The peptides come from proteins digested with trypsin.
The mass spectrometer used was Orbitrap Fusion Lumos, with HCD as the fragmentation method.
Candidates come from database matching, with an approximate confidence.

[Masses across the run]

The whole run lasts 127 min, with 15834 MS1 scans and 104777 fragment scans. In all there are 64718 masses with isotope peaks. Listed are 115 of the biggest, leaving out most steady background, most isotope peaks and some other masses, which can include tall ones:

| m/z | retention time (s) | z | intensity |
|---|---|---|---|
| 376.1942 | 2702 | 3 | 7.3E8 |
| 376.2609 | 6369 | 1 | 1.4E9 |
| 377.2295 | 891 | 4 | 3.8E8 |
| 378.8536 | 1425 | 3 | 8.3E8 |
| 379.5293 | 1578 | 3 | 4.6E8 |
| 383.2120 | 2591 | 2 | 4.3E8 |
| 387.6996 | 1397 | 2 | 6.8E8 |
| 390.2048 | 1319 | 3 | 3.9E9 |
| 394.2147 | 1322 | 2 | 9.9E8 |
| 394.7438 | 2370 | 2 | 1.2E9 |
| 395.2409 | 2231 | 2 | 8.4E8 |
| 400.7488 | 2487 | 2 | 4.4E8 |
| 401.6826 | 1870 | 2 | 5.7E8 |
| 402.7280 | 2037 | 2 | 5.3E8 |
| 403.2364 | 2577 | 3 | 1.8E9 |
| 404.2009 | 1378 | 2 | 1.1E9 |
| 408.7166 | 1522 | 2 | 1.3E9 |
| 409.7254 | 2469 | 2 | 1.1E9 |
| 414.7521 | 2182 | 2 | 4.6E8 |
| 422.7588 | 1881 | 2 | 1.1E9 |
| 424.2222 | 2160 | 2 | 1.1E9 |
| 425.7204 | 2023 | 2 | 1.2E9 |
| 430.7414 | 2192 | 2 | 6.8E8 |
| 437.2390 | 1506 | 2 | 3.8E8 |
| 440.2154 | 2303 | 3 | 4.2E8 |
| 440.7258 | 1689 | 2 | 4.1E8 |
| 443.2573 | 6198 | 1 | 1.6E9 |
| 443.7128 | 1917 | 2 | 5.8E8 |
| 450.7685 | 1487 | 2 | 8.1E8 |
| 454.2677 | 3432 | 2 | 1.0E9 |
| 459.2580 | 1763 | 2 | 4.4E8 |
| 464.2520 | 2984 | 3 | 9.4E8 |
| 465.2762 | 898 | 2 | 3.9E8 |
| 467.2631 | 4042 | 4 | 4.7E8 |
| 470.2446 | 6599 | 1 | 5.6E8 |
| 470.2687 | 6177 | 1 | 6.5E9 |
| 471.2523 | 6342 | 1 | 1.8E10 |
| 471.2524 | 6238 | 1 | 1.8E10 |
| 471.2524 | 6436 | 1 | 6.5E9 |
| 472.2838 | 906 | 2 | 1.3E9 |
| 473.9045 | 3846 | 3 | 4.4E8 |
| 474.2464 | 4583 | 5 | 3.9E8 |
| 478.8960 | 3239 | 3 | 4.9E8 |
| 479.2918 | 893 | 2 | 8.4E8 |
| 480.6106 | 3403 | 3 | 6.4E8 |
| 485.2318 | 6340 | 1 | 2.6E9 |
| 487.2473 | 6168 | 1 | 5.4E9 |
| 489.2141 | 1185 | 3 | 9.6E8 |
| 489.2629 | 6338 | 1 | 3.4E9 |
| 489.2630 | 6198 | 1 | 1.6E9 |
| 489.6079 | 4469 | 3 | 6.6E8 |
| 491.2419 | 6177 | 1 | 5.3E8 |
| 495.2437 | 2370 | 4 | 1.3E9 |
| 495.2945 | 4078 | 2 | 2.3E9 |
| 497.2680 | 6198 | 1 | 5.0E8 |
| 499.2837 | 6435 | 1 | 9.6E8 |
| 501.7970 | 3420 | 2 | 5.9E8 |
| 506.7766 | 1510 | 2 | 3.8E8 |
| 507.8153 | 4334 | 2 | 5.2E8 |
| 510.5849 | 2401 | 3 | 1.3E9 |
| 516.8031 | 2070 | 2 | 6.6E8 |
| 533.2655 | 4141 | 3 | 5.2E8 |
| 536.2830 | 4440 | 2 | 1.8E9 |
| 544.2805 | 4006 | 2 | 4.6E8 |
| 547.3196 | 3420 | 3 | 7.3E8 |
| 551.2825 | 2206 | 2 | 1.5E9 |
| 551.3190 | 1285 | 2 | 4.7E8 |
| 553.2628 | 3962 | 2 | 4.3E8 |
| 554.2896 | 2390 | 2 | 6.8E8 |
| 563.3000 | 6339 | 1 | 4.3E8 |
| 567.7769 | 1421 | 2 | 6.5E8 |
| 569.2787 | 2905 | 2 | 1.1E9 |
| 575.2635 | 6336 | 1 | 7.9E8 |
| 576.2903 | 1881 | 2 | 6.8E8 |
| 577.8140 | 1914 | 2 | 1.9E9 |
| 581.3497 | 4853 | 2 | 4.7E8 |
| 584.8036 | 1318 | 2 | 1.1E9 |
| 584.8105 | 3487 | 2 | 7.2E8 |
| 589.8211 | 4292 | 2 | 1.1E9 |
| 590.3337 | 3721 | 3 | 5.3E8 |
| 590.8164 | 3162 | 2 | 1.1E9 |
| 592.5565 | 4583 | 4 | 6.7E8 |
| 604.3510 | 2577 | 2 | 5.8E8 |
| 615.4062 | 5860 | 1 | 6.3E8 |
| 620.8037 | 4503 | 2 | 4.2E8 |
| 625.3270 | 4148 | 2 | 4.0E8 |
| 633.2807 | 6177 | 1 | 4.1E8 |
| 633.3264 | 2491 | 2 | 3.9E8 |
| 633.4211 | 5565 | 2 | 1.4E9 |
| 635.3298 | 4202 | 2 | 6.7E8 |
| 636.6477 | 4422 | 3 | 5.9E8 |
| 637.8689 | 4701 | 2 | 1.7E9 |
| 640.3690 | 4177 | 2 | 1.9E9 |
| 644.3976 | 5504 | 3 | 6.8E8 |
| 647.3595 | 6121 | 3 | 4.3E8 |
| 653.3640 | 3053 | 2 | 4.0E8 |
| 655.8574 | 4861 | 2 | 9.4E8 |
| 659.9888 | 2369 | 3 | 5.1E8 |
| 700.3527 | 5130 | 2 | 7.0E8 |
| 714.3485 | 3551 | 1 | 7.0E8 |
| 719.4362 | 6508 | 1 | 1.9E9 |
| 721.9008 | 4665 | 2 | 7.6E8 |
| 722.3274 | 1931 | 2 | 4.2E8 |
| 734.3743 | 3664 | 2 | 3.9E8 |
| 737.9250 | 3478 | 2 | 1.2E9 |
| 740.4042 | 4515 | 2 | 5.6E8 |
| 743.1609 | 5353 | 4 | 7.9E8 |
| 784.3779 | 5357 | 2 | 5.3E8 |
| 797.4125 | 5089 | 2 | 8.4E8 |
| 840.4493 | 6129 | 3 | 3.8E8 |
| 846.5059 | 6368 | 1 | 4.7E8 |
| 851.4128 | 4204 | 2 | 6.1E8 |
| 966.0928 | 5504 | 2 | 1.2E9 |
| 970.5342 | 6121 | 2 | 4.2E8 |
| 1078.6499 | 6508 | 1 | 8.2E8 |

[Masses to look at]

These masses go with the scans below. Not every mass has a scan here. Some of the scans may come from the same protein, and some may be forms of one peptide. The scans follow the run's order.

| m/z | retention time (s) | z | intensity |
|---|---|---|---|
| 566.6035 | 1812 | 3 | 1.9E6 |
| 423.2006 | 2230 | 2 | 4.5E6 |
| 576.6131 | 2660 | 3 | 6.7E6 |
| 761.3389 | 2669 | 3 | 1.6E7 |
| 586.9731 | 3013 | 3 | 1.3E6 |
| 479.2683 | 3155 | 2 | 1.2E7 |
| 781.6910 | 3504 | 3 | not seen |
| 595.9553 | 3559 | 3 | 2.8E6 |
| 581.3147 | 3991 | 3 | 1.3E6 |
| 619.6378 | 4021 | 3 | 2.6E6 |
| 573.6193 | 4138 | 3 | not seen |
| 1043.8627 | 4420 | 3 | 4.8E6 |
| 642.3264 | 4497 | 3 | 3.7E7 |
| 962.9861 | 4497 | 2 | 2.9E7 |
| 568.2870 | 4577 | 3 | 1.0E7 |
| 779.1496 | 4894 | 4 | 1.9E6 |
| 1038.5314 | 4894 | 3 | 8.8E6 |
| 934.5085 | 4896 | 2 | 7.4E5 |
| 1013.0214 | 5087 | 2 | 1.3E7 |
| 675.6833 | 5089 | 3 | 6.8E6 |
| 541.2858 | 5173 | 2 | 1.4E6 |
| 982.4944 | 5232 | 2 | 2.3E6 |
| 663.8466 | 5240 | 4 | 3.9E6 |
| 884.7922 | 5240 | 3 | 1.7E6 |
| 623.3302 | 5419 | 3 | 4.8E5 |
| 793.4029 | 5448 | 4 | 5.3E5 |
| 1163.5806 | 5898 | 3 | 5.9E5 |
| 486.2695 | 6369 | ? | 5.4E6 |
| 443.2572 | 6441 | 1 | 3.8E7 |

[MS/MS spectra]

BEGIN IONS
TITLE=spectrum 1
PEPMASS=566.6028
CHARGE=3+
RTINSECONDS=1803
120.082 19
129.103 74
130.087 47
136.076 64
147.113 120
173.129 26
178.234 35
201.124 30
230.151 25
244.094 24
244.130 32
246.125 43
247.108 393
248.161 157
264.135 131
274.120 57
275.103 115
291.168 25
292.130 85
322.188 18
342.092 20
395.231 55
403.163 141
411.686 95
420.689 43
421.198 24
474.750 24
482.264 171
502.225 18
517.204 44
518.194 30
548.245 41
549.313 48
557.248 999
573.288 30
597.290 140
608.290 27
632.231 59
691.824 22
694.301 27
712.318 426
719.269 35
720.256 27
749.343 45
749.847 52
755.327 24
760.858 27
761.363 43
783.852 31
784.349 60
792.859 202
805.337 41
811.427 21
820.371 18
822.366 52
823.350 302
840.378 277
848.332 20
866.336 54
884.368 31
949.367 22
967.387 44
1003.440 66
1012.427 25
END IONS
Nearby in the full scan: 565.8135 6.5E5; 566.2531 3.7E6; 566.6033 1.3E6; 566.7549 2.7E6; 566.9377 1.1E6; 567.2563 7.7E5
Fragment matches: y1-H2O at 129.103, y1-NH3 at 130.087, y1 at 147.113, a2 at 173.129, b2 at 201.124, y3 at 291.168, b5 at 573.288, y6 at 608.290, y12++ at 691.824, y13++ at 749.343, y13++ M+1 at 749.847, y7 at 755.327, y14-CH4SO++ at 760.858, y14-CH4SO++ M+1 at 761.363, y14-H2O++ at 783.852, y14-NH3++ at 784.349, y14++ at 792.859, y8-CH4SO at 820.371, y8 at 884.368, y9 at 1012.427
Putative peptide: ISDKELQEM(ox)STEGSK
Match confidence: high

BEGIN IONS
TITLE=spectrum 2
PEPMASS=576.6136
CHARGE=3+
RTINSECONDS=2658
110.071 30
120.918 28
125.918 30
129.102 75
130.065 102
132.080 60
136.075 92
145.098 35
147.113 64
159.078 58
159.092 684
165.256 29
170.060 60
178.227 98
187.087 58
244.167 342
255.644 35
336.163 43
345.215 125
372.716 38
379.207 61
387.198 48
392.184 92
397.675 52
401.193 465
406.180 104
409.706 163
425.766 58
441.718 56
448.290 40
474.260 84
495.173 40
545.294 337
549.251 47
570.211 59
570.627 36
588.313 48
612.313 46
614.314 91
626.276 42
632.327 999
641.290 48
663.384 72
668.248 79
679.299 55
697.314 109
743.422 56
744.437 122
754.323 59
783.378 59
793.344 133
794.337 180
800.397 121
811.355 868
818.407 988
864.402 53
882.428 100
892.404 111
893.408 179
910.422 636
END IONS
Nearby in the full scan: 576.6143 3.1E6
Fragment matches: immonium H at 110.071, y1-H2O at 129.102, y1 at 147.113, int. SA at 159.078, immonium W at 159.092, y2 at 244.167, y3 at 345.215, b3 at 379.207, y7-NH3++ at 401.193, b8++ at 406.180, y7++ at 409.706, y4 at 474.260, y5 at 545.294, y6-H2O at 614.314, b5 at 626.276, y6 at 632.327, b6-H2O at 679.299, b6 at 697.314, b7 at 754.323, b8-H2O at 793.344, b8-NH3 at 794.337, y15++ at 800.397, b8 at 811.355, y7 at 818.407, a9 at 882.428, b9-H2O at 892.404, b9-NH3 at 893.408, b9 at 910.422
Putative peptide: QIHC(cam)SAGGVWSAETPK
Match confidence: very high

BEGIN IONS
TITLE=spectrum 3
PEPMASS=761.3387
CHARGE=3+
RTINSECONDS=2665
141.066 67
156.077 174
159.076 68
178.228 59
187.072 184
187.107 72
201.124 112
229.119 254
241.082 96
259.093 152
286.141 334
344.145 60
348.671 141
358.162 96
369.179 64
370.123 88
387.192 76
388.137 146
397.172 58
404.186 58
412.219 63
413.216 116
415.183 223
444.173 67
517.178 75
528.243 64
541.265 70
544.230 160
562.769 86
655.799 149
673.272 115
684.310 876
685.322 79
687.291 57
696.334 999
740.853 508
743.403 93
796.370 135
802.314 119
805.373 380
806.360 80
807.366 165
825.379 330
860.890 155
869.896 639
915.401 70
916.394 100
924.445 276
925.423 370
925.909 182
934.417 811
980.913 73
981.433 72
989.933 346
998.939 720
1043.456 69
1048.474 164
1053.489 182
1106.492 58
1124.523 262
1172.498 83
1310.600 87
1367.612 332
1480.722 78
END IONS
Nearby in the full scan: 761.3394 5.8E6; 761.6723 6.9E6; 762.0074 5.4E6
Fragment matches: y1 at 156.077, a2 at 159.076, b2 at 187.072, int. VE-CO at 201.124, int. VE at 229.119, int. EE-H2O at 241.082, int. EE at 259.093, b3 at 286.141, int. DVE at 344.145, y6++ at 348.671, int. VEE at 358.162, int. EEE-H2O at 370.123, a4 at 387.192, int. EEE at 388.137, b4-H2O at 397.172, y7-H2O++ at 404.186, int. PADK at 412.219, y3 at 413.216, b4 at 415.183, int. EEEE at 517.178, y4 at 528.243, int. PADKE at 541.265, b5 at 544.230, y10++ at 562.769, y12++ at 655.799, b6 at 673.272, y13++ at 684.310, y6 at 696.334, y14++ at 740.853, y15-H2O++ at 796.370, b7 at 802.314, y15++ at 805.373, y7-H2O at 807.366, y7 at 825.379, y16-H2O++ at 860.890, y16++ at 869.896, b8 at 915.401, y8 at 924.445, y17-NH3++ at 925.909, y17++ at 934.417, y18-H2O++ at 989.933, y18++ at 998.939, y19++ at 1048.474, y9 at 1053.489, y10 at 1124.523, y12 at 1310.600, y13 at 1367.612
Putative peptide: ADVEEEEIGGEAEVEPADKEH
Match confidence: very high

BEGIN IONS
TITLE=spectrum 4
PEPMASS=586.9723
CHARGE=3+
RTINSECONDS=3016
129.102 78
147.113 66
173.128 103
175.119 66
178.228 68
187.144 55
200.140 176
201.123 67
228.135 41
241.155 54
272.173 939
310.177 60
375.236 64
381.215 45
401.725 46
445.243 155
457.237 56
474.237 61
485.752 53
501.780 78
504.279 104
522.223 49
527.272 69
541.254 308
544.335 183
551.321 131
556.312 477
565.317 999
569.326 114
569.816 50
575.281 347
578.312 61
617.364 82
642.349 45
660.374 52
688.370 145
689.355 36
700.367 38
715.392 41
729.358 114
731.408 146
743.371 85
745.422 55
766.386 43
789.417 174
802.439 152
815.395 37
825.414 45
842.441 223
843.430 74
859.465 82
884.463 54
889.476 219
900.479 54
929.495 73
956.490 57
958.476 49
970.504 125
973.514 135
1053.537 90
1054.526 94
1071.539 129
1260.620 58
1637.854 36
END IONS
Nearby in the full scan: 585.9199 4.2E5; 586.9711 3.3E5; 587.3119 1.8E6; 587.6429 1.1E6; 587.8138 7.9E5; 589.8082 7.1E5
Fragment matches: y1 at 175.119, a2 at 200.140, b2 at 228.135, y2 at 272.173, y4 at 474.237, b8++ at 485.752, b9-H2O++ at 527.272, y5 at 575.281, y6 at 688.370, y12-NH3++ at 700.367, b6 at 729.358, y13++ at 766.386, y7 at 789.417, b7-NH3 at 825.414, b7 at 842.441, b8 at 970.504, b9-H2O at 1053.537, b9-NH3 at 1054.526, b9 at 1071.539, y11 at 1260.620
Putative peptide: NIDRTELQTITSDPR
Match confidence: very high
Looks chimeric with: SLNNQIESIR (2+, m/z 587.32): b2 at 201.123, y3 at 375.236, y4 at 504.279, y5 at 617.364, y6 at 745.422, y7 at 859.465, y8 at 973.514

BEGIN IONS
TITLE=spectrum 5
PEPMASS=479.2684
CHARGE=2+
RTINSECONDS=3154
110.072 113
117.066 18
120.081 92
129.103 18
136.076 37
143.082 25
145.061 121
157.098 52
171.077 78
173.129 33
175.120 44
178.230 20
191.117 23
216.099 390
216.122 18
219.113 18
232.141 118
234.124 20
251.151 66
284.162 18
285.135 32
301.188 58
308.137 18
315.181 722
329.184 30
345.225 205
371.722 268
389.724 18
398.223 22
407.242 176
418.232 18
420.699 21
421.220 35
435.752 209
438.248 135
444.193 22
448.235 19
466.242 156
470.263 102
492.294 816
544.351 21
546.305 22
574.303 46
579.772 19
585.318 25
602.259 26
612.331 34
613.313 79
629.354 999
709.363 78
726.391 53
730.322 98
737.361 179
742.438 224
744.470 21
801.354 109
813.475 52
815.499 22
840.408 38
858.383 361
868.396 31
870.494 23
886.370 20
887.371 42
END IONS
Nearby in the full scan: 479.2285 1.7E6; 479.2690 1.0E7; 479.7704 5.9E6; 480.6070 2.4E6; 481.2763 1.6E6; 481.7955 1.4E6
Fragment matches: immonium H at 110.072, a2 at 117.066, immonium F at 120.081, b2 at 145.061, y1 at 175.120, b3 at 216.099, y2 at 232.141, int. LH at 251.151, int. HF at 285.135, a4 at 301.188, y5++ at 315.181, b4 at 329.184, y3 at 345.225, y6++ at 371.722, int. LHF at 398.223, y7++ at 407.242, y8++ at 435.752, a5 at 438.248, b5-H2O at 448.235, b5 at 466.242, precursor-H2O++ at 470.263, y4 at 492.294, a6 at 585.318, y5-NH3 at 612.331, b6 at 613.313, y5 at 629.354, b7 at 726.391, y6 at 742.438, y7 at 813.475, y8 at 870.494
Putative peptide: SGALHFLGR
Match confidence: very high

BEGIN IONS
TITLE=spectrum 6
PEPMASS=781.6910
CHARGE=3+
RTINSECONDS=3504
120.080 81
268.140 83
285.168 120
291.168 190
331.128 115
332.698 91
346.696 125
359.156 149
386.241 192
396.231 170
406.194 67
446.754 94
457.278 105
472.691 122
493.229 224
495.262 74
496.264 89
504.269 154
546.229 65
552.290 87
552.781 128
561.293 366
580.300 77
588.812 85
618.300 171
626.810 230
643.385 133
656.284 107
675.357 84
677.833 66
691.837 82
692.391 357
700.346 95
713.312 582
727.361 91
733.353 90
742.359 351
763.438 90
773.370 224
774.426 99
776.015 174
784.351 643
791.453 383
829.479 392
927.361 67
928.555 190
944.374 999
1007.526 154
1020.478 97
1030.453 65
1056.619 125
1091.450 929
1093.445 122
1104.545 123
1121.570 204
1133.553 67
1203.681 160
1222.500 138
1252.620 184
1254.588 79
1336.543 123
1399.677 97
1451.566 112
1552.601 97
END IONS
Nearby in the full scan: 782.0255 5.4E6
Fragment matches: immonium F at 120.080, b2-NH3 at 268.140, b2 at 285.168, y3 at 291.168, int. TDN at 331.128, b7++ at 346.696, b8++ at 396.231, y4 at 406.194, b9++ at 446.754, y9++ at 472.691, y5 at 493.229, b10-H2O++ at 495.262, b5 at 496.264, b10++ at 504.269, y10++ at 546.229, b11-H2O++ at 552.290, b11-NH3++ at 552.781, b11++ at 561.293, b12-NH3++ at 618.300, b12++ at 626.810, y6 at 656.284, b7-NH3 at 675.357, b13-NH3++ at 691.837, b7 at 692.391, b13++ at 700.346, y7 at 713.312, b8-NH3 at 774.426, precursor-NH3+++ at 776.015, y8 at 784.351, b8 at 791.453, y9-NH3 at 927.361, y9 at 944.374, b10 at 1007.526, y10 at 1091.450, b11-NH3 at 1104.545, b11 at 1121.570, y11 at 1222.500, b12 at 1252.620, y12 at 1336.543, b13 at 1399.677, y13 at 1451.566, y14 at 1552.601
Putative peptide: QRPGGPVVTDNMFC(cam)AGYSDGSK
Match confidence: very high
Looks chimeric with: TEQFQVSVSVAPAAK (2+, m/z 781.42): b3 at 359.156, y4 at 386.241, y5 at 457.278, b6 at 733.353, y9 at 829.479, y10 at 928.555, y12 at 1203.681

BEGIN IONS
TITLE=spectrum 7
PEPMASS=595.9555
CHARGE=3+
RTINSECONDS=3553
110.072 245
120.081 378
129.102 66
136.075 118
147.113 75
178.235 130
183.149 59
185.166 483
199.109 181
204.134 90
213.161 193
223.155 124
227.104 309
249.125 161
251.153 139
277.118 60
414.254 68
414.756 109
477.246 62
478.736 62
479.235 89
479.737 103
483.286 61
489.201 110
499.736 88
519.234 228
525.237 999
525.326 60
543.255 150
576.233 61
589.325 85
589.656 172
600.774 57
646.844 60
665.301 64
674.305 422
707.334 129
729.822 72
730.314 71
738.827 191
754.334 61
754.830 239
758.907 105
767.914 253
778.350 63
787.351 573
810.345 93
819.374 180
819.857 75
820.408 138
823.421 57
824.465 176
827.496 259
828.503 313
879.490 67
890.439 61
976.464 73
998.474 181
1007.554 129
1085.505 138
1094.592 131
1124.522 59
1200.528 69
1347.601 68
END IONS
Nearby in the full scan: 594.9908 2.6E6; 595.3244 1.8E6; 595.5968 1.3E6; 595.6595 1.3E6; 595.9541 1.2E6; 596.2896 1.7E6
Fragment matches: immonium H at 110.072, immonium F at 120.081, y1-H2O at 129.102, y1 at 147.113, a2 at 185.166, y2 at 204.134, b2 at 213.161, y4 at 477.246, int. PEFD at 489.201, y9++ at 499.736, y14+++ at 525.237, y10++ at 543.255, int. PEFDS at 576.233, y11++ at 600.774, y12-H2O++ at 665.301, y12++ at 674.305, y6 at 707.334, y13-H2O++ at 729.822, y13-NH3++ at 730.314, y13++ at 738.827, y14-H2O++ at 778.350, y14++ at 787.351, y9 at 998.474, y10 at 1085.505, y11 at 1200.528, y12 at 1347.601
Putative peptide: VLPEFDSPGHTESWGK
Match confidence: very high

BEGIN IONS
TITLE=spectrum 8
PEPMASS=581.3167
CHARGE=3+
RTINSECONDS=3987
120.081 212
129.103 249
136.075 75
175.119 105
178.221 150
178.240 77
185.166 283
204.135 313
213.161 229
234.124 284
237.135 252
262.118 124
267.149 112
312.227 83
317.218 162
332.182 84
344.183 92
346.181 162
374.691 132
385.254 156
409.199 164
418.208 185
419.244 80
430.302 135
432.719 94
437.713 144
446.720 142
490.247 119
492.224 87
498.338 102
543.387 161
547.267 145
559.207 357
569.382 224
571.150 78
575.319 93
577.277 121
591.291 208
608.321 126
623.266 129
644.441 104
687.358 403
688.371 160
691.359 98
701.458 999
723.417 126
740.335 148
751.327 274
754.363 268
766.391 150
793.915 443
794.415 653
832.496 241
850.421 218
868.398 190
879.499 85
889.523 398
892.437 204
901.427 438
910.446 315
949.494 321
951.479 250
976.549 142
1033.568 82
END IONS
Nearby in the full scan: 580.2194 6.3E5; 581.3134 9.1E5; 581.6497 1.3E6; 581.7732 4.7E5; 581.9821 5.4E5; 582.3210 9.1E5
Fragment matches: y1-H2O at 129.103, y2 at 204.135, b2 at 237.135, b6-H2O++ at 267.149, y3 at 317.218, b8-H2O++ at 346.181, b9-H2O++ at 374.691, b10-H2O++ at 418.208, b4-H2O at 419.244, y4 at 430.302, b11-H2O++ at 446.720, y5 at 543.387, precursor-H2O+++ at 575.319, b7 at 608.321, y6 at 644.441, b8-H2O at 691.359, y7 at 701.458, b9 at 766.391, y8 at 832.496, y9 at 889.523, b11-H2O at 892.437, b11 at 910.446, y10 at 976.549, y11 at 1033.568
Putative peptide: VHSLGGGTGSGMGTLLLGK
Match confidence: very high

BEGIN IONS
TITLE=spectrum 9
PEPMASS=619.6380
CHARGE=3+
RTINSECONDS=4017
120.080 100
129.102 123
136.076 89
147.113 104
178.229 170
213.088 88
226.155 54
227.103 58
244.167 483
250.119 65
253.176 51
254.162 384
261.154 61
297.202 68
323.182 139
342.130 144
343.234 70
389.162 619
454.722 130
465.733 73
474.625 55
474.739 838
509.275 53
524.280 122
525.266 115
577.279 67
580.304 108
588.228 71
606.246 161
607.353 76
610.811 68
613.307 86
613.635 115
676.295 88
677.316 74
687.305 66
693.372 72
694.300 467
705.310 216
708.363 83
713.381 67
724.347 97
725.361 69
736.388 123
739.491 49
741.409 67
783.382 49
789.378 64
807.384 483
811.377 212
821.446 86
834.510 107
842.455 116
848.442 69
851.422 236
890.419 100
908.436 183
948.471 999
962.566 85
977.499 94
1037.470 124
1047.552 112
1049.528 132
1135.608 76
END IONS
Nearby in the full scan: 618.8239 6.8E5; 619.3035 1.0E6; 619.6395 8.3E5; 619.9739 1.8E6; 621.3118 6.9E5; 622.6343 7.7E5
Fragment matches: none
Putative peptide: no reliable match

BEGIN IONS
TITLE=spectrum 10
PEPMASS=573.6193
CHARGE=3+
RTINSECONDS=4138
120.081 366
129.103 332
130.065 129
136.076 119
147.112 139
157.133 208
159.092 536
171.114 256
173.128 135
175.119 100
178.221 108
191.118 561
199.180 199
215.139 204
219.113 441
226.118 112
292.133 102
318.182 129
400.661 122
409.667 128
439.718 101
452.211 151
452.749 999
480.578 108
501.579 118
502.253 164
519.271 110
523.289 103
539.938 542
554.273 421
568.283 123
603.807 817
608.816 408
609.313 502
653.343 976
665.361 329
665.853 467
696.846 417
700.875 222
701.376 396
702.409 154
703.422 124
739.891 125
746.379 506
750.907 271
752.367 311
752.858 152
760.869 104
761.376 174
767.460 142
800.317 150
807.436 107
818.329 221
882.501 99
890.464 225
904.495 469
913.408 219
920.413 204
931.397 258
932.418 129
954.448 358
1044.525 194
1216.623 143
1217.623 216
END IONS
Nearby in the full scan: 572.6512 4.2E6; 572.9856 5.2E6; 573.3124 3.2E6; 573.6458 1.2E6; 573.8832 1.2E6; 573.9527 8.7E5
Fragment matches: immonium F at 120.081, immonium Y at 136.076, a2 at 171.114, y1 at 175.119, y13+++ at 539.938, y5 at 653.343, y11++ at 696.846, y12-NH3++ at 752.367, y12++ at 760.869, y12++ M+1 at 761.376, y8 at 954.448
Putative peptide: TPQYFKPGM(ox)PFSFR
Match confidence: high

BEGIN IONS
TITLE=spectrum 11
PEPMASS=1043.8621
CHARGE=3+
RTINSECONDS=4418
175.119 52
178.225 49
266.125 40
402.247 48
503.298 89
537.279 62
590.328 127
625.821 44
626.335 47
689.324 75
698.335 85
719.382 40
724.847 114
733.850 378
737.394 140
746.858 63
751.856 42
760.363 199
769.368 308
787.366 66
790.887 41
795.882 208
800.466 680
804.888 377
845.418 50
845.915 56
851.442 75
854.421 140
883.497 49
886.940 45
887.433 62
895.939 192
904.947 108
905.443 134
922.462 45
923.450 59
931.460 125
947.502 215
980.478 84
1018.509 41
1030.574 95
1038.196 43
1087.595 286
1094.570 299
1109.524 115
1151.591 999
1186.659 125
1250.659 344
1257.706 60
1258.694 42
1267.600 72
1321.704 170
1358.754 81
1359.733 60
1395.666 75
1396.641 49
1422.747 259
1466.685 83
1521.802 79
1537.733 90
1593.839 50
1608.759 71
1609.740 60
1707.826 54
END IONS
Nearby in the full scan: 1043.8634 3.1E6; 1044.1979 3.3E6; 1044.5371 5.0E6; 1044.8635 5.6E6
Fragment matches: y1 at 175.119, b2 at 266.125, y3 at 402.247, y4 at 503.298, b5 at 537.279, y5 at 590.328, b13-H2O++ at 689.324, b13++ at 698.335, b7-H2O at 719.382, b14-H2O++ at 724.847, b14++ at 733.850, b7 at 737.394, b15-H2O++ at 760.363, b15++ at 769.368, b16-H2O++ at 795.882, y7 at 800.466, b16++ at 804.888, b17-H2O++ at 845.418, b17-NH3++ at 845.915, b8 at 851.442, b17++ at 854.421, y8-CH4SO at 883.497, b18-H2O++ at 895.939, b18++ at 904.947, b18++ M+1 at 905.443, b19-H2O++ at 931.460, y8 at 947.502, b9 at 980.478, b21++ at 1018.509, y9-CH4SO at 1030.574, precursor-NH3+++ at 1038.196, y10-CH4SO at 1087.595, y9 at 1094.570, b10 at 1109.524, y10 at 1151.591, y11-CH4SO at 1186.659, y11 at 1250.659, y12-CH4SO at 1257.706, b12 at 1267.600, y12 at 1321.704, y13-CH4SO at 1358.754, b13 at 1395.666, y13 at 1422.747, b14 at 1466.685, y14 at 1521.802, b15 at 1537.733, b16 at 1608.759, b17 at 1707.826
Putative peptide: HQGTITVNEEGTQAAAVTAVGFM(ox)PLSTQVR
Match confidence: very high

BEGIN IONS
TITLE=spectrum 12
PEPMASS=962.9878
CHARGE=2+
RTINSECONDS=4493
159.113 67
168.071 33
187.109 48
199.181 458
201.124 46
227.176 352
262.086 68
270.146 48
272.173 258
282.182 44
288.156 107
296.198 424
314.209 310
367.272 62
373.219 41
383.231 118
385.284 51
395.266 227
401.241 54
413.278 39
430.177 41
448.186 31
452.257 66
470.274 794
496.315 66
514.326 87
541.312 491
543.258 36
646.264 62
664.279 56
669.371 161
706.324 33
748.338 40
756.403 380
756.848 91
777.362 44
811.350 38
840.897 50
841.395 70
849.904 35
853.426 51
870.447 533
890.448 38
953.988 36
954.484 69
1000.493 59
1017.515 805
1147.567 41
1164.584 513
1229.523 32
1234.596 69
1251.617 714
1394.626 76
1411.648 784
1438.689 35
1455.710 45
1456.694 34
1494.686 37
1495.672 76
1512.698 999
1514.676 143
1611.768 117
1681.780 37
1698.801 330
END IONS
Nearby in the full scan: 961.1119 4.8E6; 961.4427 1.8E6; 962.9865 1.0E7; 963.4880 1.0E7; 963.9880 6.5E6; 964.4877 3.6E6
Fragment matches: int. SV-CO at 159.113, int. SV at 187.109, a2 at 199.181, int. IS at 201.124, b2 at 227.176, int. TC(cam) at 262.086, int. APT at 270.146, y2 at 272.173, int. SVT at 288.156, b3-H2O at 296.198, b3 at 314.209, y3 at 373.219, a4 at 385.284, b4-H2O at 395.266, int. ISVT at 401.241, b4 at 413.278, int. SVTC(cam) at 448.186, y4 at 470.274, b5-H2O at 496.315, b5 at 514.326, y5 at 541.312, y6 at 669.371, y12++ at 706.324, y13-NH3++ at 748.338, y7 at 756.403, y13++ at 756.848, y15-H2O++ at 840.897, y15-NH3++ at 841.395, y15++ at 849.904, y8-NH3 at 853.426, y8 at 870.447, b8-H2O at 890.448, precursor-H2O++ at 953.988, precursor-H2O++ M+1 at 954.484, y9-NH3 at 1000.493, y9 at 1017.515, y10-NH3 at 1147.567, y10 at 1164.584, y11-NH3 at 1234.596, y11 at 1251.617, y12-NH3 at 1394.626, y12 at 1411.648, b13 at 1455.710, y13-H2O at 1494.686, y13-NH3 at 1495.672, y13 at 1512.698, y14 at 1611.768, y15-NH3 at 1681.780, y15 at 1698.801
Putative peptide: IISVTC(cam)SFFNSQAPTPR
Match confidence: very high

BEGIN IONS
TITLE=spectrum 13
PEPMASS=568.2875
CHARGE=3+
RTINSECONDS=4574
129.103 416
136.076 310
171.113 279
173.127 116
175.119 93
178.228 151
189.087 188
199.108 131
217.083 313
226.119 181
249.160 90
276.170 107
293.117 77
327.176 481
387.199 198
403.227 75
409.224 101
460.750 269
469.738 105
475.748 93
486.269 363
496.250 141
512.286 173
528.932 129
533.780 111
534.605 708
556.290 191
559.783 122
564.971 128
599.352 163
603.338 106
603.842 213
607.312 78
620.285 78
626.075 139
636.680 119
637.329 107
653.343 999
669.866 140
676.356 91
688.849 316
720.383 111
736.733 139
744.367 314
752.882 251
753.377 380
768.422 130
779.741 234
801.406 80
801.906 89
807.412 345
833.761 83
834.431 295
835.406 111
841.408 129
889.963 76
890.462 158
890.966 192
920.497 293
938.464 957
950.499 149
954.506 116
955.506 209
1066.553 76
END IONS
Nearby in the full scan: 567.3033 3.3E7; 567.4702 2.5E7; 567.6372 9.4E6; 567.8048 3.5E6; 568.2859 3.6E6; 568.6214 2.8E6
Compared with scan 10, the neutral mass is about 16.00 Da lighter. Recurring here: scan 10's y1 and y5. Moved by the same mass, divided by the ion's charge: that scan's y8 to 938.464, y11++ to 688.849, y12++ to 752.882, y13+++ to 534.605.
Fragment matches: immonium Y at 136.076, a2 at 171.113, y1 at 175.119, b2 at 199.108, y5++ at 327.176, y3 at 409.224, y8++ at 469.738, y9++ at 533.780, y13+++ at 534.605, y4 at 556.290, y10++ at 607.312, b5-NH3 at 620.285, y5 at 653.343, y11++ at 688.849, y12-NH3++ at 744.367, y12++ at 752.882, y12++ M+1 at 753.377, y13++ at 801.406, y13++ M+1 at 801.906, y7 at 841.408, y8 at 938.464, y9 at 1066.553
Putative peptide: TPQYFKPGMPFSFR
Match confidence: very high

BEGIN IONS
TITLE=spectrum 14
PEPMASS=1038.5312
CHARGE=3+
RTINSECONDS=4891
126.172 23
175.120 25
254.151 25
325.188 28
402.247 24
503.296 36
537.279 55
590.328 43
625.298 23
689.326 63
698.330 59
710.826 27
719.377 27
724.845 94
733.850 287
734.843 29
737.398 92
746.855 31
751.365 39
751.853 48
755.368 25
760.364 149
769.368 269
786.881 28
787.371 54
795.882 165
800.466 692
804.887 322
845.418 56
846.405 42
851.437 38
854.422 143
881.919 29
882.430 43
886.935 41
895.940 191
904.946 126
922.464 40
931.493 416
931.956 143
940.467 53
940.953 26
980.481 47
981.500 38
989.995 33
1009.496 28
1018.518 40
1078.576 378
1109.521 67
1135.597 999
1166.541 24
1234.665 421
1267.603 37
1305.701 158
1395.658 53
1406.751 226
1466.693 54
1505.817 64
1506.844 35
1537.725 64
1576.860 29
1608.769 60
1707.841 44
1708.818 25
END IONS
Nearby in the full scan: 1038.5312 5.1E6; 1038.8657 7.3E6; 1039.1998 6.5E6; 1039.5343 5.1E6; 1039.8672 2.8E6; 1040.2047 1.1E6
Relative to scan 11, the neutral mass is about 15.99 Da lighter. Recurring here: that scan's b17++, b18++, b21++, y1, y3, y4, y5 and y7. Shifted by that mass: scan 11's y9 to 1078.576, y10 to 1135.597, y11 to 1234.665, y12 to 1305.701, y13 to 1406.751.
Fragment matches: y1 at 175.120, y3 at 402.247, y4 at 503.296, b5 at 537.279, y5 at 590.328, b12-H2O++ at 625.298, b13-H2O++ at 689.326, b13++ at 698.330, b14-H2O++ at 724.845, b14++ at 733.850, b7 at 737.398, b15-H2O++ at 760.364, b15++ at 769.368, b16-H2O++ at 795.882, y7 at 800.466, b16++ at 804.887, b17-H2O++ at 845.418, b8 at 851.437, b17++ at 854.422, b18-H2O++ at 895.940, b18++ at 904.946, b19-NH3++ at 931.956, b19++ at 940.467, b9 at 980.481, b20++ at 989.995, b21-H2O++ at 1009.496, b21++ at 1018.518, y9 at 1078.576, b10 at 1109.521, y10 at 1135.597, b11 at 1166.541, y11 at 1234.665, b12 at 1267.603, y12 at 1305.701, b13 at 1395.658, y13 at 1406.751, b14 at 1466.693, y14 at 1505.817, b15 at 1537.725, y15 at 1576.860, b16 at 1608.769, b17 at 1707.841
Putative peptide: HQGTITVNEEGTQAAAVTAVGFMPLSTQVR
Match confidence: very high

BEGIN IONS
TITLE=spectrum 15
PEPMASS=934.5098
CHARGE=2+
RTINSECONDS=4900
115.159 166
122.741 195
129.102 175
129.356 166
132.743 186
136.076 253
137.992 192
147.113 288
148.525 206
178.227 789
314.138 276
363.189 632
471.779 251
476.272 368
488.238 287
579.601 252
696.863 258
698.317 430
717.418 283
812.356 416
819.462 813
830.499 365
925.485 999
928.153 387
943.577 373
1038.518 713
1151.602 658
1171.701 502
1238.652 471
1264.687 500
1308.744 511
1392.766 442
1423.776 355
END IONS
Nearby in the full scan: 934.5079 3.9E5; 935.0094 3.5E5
Fragment matches: y1-H2O at 129.102, y1 at 147.113, b3-H2O at 314.138, y3 at 363.189, y4 at 476.272, b12++ at 696.863, y6 at 717.418, b7 at 812.356, y14++ at 819.462, y7 at 830.499, precursor-H2O++ at 925.485, y8 at 943.577, b9 at 1038.518, b10 at 1151.602, y10 at 1171.701, b11 at 1264.687, y11 at 1308.744, y12 at 1423.776
Putative peptide: TETIDHDLLLLQLSEK
Match confidence: very high

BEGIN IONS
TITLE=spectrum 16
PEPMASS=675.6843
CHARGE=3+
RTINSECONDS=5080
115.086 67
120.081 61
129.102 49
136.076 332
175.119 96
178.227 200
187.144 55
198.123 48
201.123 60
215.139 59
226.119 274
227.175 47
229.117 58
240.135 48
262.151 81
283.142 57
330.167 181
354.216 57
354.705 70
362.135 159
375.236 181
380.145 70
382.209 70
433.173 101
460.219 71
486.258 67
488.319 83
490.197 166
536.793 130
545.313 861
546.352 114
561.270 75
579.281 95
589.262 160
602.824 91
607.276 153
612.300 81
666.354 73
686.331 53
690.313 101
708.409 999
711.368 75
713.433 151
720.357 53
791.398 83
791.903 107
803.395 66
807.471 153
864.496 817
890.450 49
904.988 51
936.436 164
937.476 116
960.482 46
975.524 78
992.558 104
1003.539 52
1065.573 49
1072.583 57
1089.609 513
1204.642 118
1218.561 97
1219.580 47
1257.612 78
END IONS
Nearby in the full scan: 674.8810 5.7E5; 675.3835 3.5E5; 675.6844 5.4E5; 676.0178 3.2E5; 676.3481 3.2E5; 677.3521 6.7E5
Fragment matches: immonium Y at 136.076, y1 at 175.119, int. TL-CO at 187.144, int. PQ-CO at 198.123, int. VT at 201.123, int. TL at 215.139, int. PQ at 226.119, int. II at 227.175, int. LD at 229.117, y2 at 262.151, int. PQG at 283.142, int. TLD at 330.167, y6++ at 354.705, b3-H2O at 362.135, y3 at 375.236, b3 at 380.145, int. PQGV at 382.209, b4-H2O at 433.173, y4 at 488.319, b5-H2O at 490.197, y10-NH3++ at 536.793, y10++ at 545.313, a6 at 579.281, b6-H2O at 589.262, y11++ at 602.824, b6 at 607.276, b7-H2O at 690.313, y6 at 708.409, b8-H2O at 803.395, y7 at 807.471, y8 at 864.496, y17++ at 904.988, b9 at 936.436, y9-NH3 at 975.524, y9 at 992.558, y10-NH3 at 1072.583, y10 at 1089.609, y11 at 1204.642, b12 at 1218.561
Putative peptide: ESYAGVTLDPQGVYGIISR
Match confidence: very high

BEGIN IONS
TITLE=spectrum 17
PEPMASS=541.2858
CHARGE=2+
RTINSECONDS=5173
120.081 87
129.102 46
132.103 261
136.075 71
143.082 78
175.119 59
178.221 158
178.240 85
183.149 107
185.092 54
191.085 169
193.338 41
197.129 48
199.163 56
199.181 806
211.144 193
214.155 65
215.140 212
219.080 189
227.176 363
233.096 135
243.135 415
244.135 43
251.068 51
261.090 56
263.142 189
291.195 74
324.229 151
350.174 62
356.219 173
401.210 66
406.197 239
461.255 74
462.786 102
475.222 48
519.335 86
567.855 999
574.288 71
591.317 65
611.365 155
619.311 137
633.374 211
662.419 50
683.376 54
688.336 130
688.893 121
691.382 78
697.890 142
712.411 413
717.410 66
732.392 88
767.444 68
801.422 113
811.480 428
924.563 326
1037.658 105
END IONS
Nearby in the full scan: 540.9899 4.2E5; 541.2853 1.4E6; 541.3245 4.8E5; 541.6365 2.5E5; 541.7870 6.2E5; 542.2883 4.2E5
Fragment matches: y1 at 132.103, immonium Y at 136.075, a2 at 215.140, b2 at 243.135, y2 at 263.142, y3 at 350.174, b3 at 406.197, a6 at 591.317, b6 at 619.311, b7 at 732.392, b8-H2O at 801.422
Putative peptide: LEYVGGISML
Match confidence: very high

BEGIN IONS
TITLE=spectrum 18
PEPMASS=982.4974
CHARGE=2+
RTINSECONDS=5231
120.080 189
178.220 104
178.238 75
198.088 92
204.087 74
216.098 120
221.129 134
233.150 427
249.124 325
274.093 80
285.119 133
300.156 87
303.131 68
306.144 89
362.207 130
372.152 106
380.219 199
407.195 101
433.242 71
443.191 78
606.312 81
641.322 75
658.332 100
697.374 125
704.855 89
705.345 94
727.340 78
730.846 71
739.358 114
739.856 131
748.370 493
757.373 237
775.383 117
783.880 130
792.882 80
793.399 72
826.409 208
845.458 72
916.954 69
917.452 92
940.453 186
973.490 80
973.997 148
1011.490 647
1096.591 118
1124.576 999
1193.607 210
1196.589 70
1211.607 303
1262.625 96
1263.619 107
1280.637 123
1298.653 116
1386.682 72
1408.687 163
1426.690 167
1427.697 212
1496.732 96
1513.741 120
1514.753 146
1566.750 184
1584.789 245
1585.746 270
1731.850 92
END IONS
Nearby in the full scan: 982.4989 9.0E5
Fragment matches: immonium F at 120.080, int. SQ-H2O at 198.088, int. SQ at 216.098, int. FT-CO at 221.129, y2 at 233.150, int. FT at 249.124, int. SSQ-H2O at 285.119, b3 at 300.156, int. SSQ at 303.131, int. SAF at 306.144, y3-H2O at 362.207, y3 at 380.219, int. SAFT at 407.195, y4-H2O at 433.242, b11++ at 606.312, b12-NH3++ at 641.322, b6 at 697.374, b13-H2O++ at 704.855, b13-NH3++ at 705.345, b14-H2O++ at 748.370, b14++ at 757.373, b15-H2O++ at 783.880, b15++ at 792.882, b7 at 826.409, b17++ at 916.954, b17++ M+1 at 917.452, b8 at 940.453, precursor-H2O++ at 973.490, precursor-NH3++ at 973.997, b9 at 1011.490, b10 at 1124.576, b11-H2O at 1193.607, b11 at 1211.607, b12-H2O at 1280.637, b12 at 1298.653, y13-H2O at 1386.682, b13-H2O at 1408.687, b13 at 1426.690, b13 M+1 at 1427.697, b14 at 1513.741, b14 M+1 at 1514.753, b15-H2O at 1566.750, b15 at 1584.789, b16 at 1731.850
Putative peptide: ADIFLHENALSSQSAFTL
Match confidence: very high

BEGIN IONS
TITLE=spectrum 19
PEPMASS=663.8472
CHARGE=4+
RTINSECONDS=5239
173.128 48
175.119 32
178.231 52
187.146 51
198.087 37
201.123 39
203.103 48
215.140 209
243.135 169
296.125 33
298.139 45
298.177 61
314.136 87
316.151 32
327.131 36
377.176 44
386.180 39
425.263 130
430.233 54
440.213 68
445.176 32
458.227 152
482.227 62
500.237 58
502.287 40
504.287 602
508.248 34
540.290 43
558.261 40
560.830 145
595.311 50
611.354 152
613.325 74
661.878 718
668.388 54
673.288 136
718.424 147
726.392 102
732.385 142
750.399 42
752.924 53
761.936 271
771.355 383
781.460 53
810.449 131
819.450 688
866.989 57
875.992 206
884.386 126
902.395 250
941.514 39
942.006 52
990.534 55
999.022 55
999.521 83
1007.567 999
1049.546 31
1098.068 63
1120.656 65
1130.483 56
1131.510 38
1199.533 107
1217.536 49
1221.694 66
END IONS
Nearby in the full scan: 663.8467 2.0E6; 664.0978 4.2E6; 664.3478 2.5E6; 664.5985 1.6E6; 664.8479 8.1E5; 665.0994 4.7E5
Fragment matches: int. SL-CO at 173.128, y1 at 175.119, int. SL at 201.123, int. TT at 203.103, a2 at 215.140, b2 at 243.135, int. PTD-H2O at 296.125, int. LDS-H2O at 298.139, int. PTD at 314.136, int. LDS at 316.151, y3 at 425.263, a5 at 430.233, b5-H2O at 440.213, int. PTDM at 445.176, b5 at 458.227, y8++ at 504.287, y4 at 540.290, int. PTDML at 558.261, y9++ at 560.830, y10++ at 611.354, y11++ at 661.878, y5 at 668.388, int. PTDMLD at 673.288, y12++ at 718.424, y19+++ at 732.385, y13-H2O++ at 752.924, y13++ at 761.936, b8 at 771.355, y14-H2O++ at 810.449, y14++ at 819.450, y15-H2O++ at 866.989, y15++ at 875.992, b9-H2O at 884.386, b9 at 902.395, y16++ at 941.514, y8-NH3 at 990.534, y17++ at 999.022, y17++ M+1 at 999.521, y8 at 1007.567, y18++ at 1049.546, y19++ at 1098.068, y9 at 1120.656, b12-H2O at 1199.533, b12 at 1217.536, y10 at 1221.694
Putative peptide: LEGSAPTDMLDSLTTIPELKDHLR
Match confidence: very high

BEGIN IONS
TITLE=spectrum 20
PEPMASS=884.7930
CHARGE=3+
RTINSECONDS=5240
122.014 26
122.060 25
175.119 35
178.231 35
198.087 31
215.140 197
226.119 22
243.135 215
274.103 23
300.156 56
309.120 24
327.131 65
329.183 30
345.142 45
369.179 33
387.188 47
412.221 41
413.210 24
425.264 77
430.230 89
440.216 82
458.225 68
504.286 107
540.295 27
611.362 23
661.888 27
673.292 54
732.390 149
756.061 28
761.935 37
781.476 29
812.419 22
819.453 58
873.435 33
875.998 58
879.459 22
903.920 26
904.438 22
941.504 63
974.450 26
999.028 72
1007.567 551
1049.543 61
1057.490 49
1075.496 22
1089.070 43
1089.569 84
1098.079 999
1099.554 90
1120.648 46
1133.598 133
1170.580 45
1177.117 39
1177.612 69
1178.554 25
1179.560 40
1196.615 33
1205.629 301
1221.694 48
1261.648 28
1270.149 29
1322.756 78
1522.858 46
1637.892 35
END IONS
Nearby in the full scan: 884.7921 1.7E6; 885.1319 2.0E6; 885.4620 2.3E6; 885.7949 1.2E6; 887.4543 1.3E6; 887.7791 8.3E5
Same neutral mass as scan 19, in a different charge state and at about the same time. Shared peaks include that scan's y11++, y13++, y14++, y15++, y16++, y17++, y18++ and y19++.
Fragment matches: y1 at 175.119, a2 at 215.140, b2 at 243.135, int. EGS at 274.103, b3 at 300.156, int. EGSA at 345.142, b4-H2O at 369.179, b4 at 387.188, y3 at 425.264, a5 at 430.230, b5-H2O at 440.216, b5 at 458.225, y8++ at 504.286, y4 at 540.295, y10++ at 611.362, y11++ at 661.888, int. PTDMLD at 673.292, y13++ at 761.935, y6 at 781.476, y14++ at 819.453, y15++ at 875.998, y16++ at 941.504, y17++ at 999.028, y8 at 1007.567, y18++ at 1049.543, y19-H2O++ at 1089.070, y19-NH3++ at 1089.569, y19++ at 1098.079, y9 at 1120.648, y20++ at 1133.598, y21++ at 1177.117, y21++ M+1 at 1177.612, y22-H2O++ at 1196.615, y22++ at 1205.629, y10 at 1221.694, y23-NH3++ at 1261.648, y23++ at 1270.149, y11 at 1322.756, y13 at 1522.858, y14 at 1637.892
Putative peptide: LEGSAPTDMLDSLTTIPELKDHLR
Match confidence: very high

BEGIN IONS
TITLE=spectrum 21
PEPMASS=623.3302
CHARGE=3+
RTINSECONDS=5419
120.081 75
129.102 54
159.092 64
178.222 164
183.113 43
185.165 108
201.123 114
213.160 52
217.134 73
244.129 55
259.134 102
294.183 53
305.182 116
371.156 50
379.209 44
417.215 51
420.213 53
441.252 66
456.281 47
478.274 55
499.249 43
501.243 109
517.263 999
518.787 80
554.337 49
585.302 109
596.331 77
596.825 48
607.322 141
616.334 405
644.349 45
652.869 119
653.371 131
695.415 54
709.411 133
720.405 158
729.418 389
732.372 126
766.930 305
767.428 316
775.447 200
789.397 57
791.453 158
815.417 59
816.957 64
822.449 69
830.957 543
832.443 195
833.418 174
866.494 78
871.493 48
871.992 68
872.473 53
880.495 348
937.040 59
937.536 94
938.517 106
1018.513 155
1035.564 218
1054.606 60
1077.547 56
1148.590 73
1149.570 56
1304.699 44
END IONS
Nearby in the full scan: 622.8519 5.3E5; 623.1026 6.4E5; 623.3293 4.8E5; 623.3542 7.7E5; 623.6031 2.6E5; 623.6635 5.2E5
Fragment matches: immonium F at 120.081, y3 at 379.209, b7++ at 417.215, y4 at 478.274, b5 at 585.302, y5 at 607.322, y6 at 720.405, b6 at 732.372, y7 at 791.453, b7-H2O at 815.417, b7 at 833.418, y8 at 938.517, y9 at 1035.564, b9 at 1077.547, b10 at 1148.590
Putative peptide: RDALEFTPFAIEVGFR
Match confidence: very high
Looks chimeric with: KDIVTNNGVIHLIDQVLVPDSAK (4+, m/z 622.85): b2 at 244.129, y3 at 305.182, y4 at 420.213, b4 at 456.281, y5 at 517.263, y6 at 616.334, y7 at 729.418

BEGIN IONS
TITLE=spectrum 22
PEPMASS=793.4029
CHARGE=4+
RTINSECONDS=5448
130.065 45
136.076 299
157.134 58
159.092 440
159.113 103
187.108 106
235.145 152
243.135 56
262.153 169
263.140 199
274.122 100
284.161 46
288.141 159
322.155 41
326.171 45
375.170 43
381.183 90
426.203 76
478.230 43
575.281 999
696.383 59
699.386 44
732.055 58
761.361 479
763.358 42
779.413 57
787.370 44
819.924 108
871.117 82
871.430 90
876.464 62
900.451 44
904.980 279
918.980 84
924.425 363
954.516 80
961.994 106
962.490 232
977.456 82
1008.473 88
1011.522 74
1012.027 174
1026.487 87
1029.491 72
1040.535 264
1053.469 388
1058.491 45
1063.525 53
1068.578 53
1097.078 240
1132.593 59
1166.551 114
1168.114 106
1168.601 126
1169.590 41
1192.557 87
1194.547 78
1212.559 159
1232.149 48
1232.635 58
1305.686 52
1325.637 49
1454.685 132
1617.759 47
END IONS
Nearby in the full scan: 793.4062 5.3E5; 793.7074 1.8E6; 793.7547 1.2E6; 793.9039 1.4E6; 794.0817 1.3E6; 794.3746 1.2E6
Fragment matches: immonium W at 159.092, b2 at 274.122, b3 at 375.170, y6 at 696.383, y17++ at 961.994, y17++ M+1 at 962.490, y18++ at 1011.522, y18++ M+1 at 1012.027, y20++ at 1132.593, y21++ at 1168.114, y22++ at 1232.149, y23++ at 1305.686
Putative peptide: IC(cam)TWFQAELVSVHSQAELDFLGHNLQK
Match confidence: high
Looks chimeric with: YVYPLDSSTWIEYWPTDSR (3+, m/z 793.37): y2 at 262.153, b2 at 263.140, b3 at 426.203, y4 at 478.230, y5 at 575.281, y6 at 761.361, y7 at 924.425, b9 at 1026.487, y8 at 1053.469, y9 at 1166.551, b10 at 1212.559, b12 at 1454.685, b13 at 1617.759

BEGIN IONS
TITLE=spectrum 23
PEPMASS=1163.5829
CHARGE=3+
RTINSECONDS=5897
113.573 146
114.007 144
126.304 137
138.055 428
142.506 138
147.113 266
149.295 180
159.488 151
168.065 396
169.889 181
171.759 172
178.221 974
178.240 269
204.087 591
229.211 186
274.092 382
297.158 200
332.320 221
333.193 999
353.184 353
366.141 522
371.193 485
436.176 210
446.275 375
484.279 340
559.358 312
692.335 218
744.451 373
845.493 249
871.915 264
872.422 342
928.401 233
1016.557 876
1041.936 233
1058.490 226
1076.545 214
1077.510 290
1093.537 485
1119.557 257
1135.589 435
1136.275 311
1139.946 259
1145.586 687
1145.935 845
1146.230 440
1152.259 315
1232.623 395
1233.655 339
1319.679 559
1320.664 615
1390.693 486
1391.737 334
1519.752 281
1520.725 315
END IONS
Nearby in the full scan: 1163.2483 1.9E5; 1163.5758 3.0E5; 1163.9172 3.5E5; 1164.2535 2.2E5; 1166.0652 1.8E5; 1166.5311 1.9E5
Fragment matches: y1 at 147.113, y2 at 333.193, b3-H2O at 353.184, b3 at 371.193, y3 at 446.275, b4 at 484.279, y4 at 559.358, y6 at 744.451, y7 at 845.493, y9 at 1016.557, b9 at 1093.537, y10 at 1145.586, y11 at 1232.623, y12 at 1319.679, y13 at 1390.693, y14 at 1519.752
Putative peptide: ELQLQGFNYGPYFQGILEASSEGNTGQLLWK isolated at M+1
Match confidence: very high

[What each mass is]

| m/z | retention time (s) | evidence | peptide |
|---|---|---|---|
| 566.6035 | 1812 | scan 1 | ISDKELQEM(ox)STEGSK |
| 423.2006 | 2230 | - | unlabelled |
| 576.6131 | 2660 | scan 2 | QIHC(cam)SAGGVWSAETPK |
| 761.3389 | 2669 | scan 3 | ADVEEEEIGGEAEVEPADKEH |
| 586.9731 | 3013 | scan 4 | NIDRTELQTITSDPR |
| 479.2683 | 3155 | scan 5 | SGALHFLGR |
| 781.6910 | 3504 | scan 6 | QRPGGPVVTDNMFC(cam)AGYSDGSK |
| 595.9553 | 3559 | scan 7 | VLPEFDSPGHTESWGK |
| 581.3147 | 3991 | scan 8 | VHSLGGGTGSGMGTLLLGK |
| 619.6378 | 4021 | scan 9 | unlabelled |
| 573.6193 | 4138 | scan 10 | TPQYFKPGM(ox)PFSFR |
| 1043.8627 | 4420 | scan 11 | HQGTITVNEEGTQAAAVTAVGFM(ox)PLSTQVR |
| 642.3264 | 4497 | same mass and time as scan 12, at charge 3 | IISVTC(cam)SFFNSQAPTPR |
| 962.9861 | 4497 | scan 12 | IISVTC(cam)SFFNSQAPTPR |
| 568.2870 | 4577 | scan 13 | TPQYFKPGMPFSFR |
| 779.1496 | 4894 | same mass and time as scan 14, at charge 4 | HQGTITVNEEGTQAAAVTAVGFMPLSTQVR |
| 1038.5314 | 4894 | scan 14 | HQGTITVNEEGTQAAAVTAVGFMPLSTQVR |
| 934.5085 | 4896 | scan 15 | TETIDHDLLLLQLSEK |
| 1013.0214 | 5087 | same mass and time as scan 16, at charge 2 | ESYAGVTLDPQGVYGIISR |
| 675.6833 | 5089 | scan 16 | ESYAGVTLDPQGVYGIISR |
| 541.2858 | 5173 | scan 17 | LEYVGGISML |
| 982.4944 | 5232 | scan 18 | ADIFLHENALSSQSAFTL |
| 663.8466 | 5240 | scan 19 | LEGSAPTDMLDSLTTIPELKDHLR |
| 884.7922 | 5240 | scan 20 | LEGSAPTDMLDSLTTIPELKDHLR |
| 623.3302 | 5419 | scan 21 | RDALEFTPFAIEVGFR |
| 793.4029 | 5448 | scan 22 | IC(cam)TWFQAELVSVHSQAELDFLGHNLQK |
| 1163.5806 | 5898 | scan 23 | ELQLQGFNYGPYFQGILEASSEGNTGQLLWK isolated at M+1 |
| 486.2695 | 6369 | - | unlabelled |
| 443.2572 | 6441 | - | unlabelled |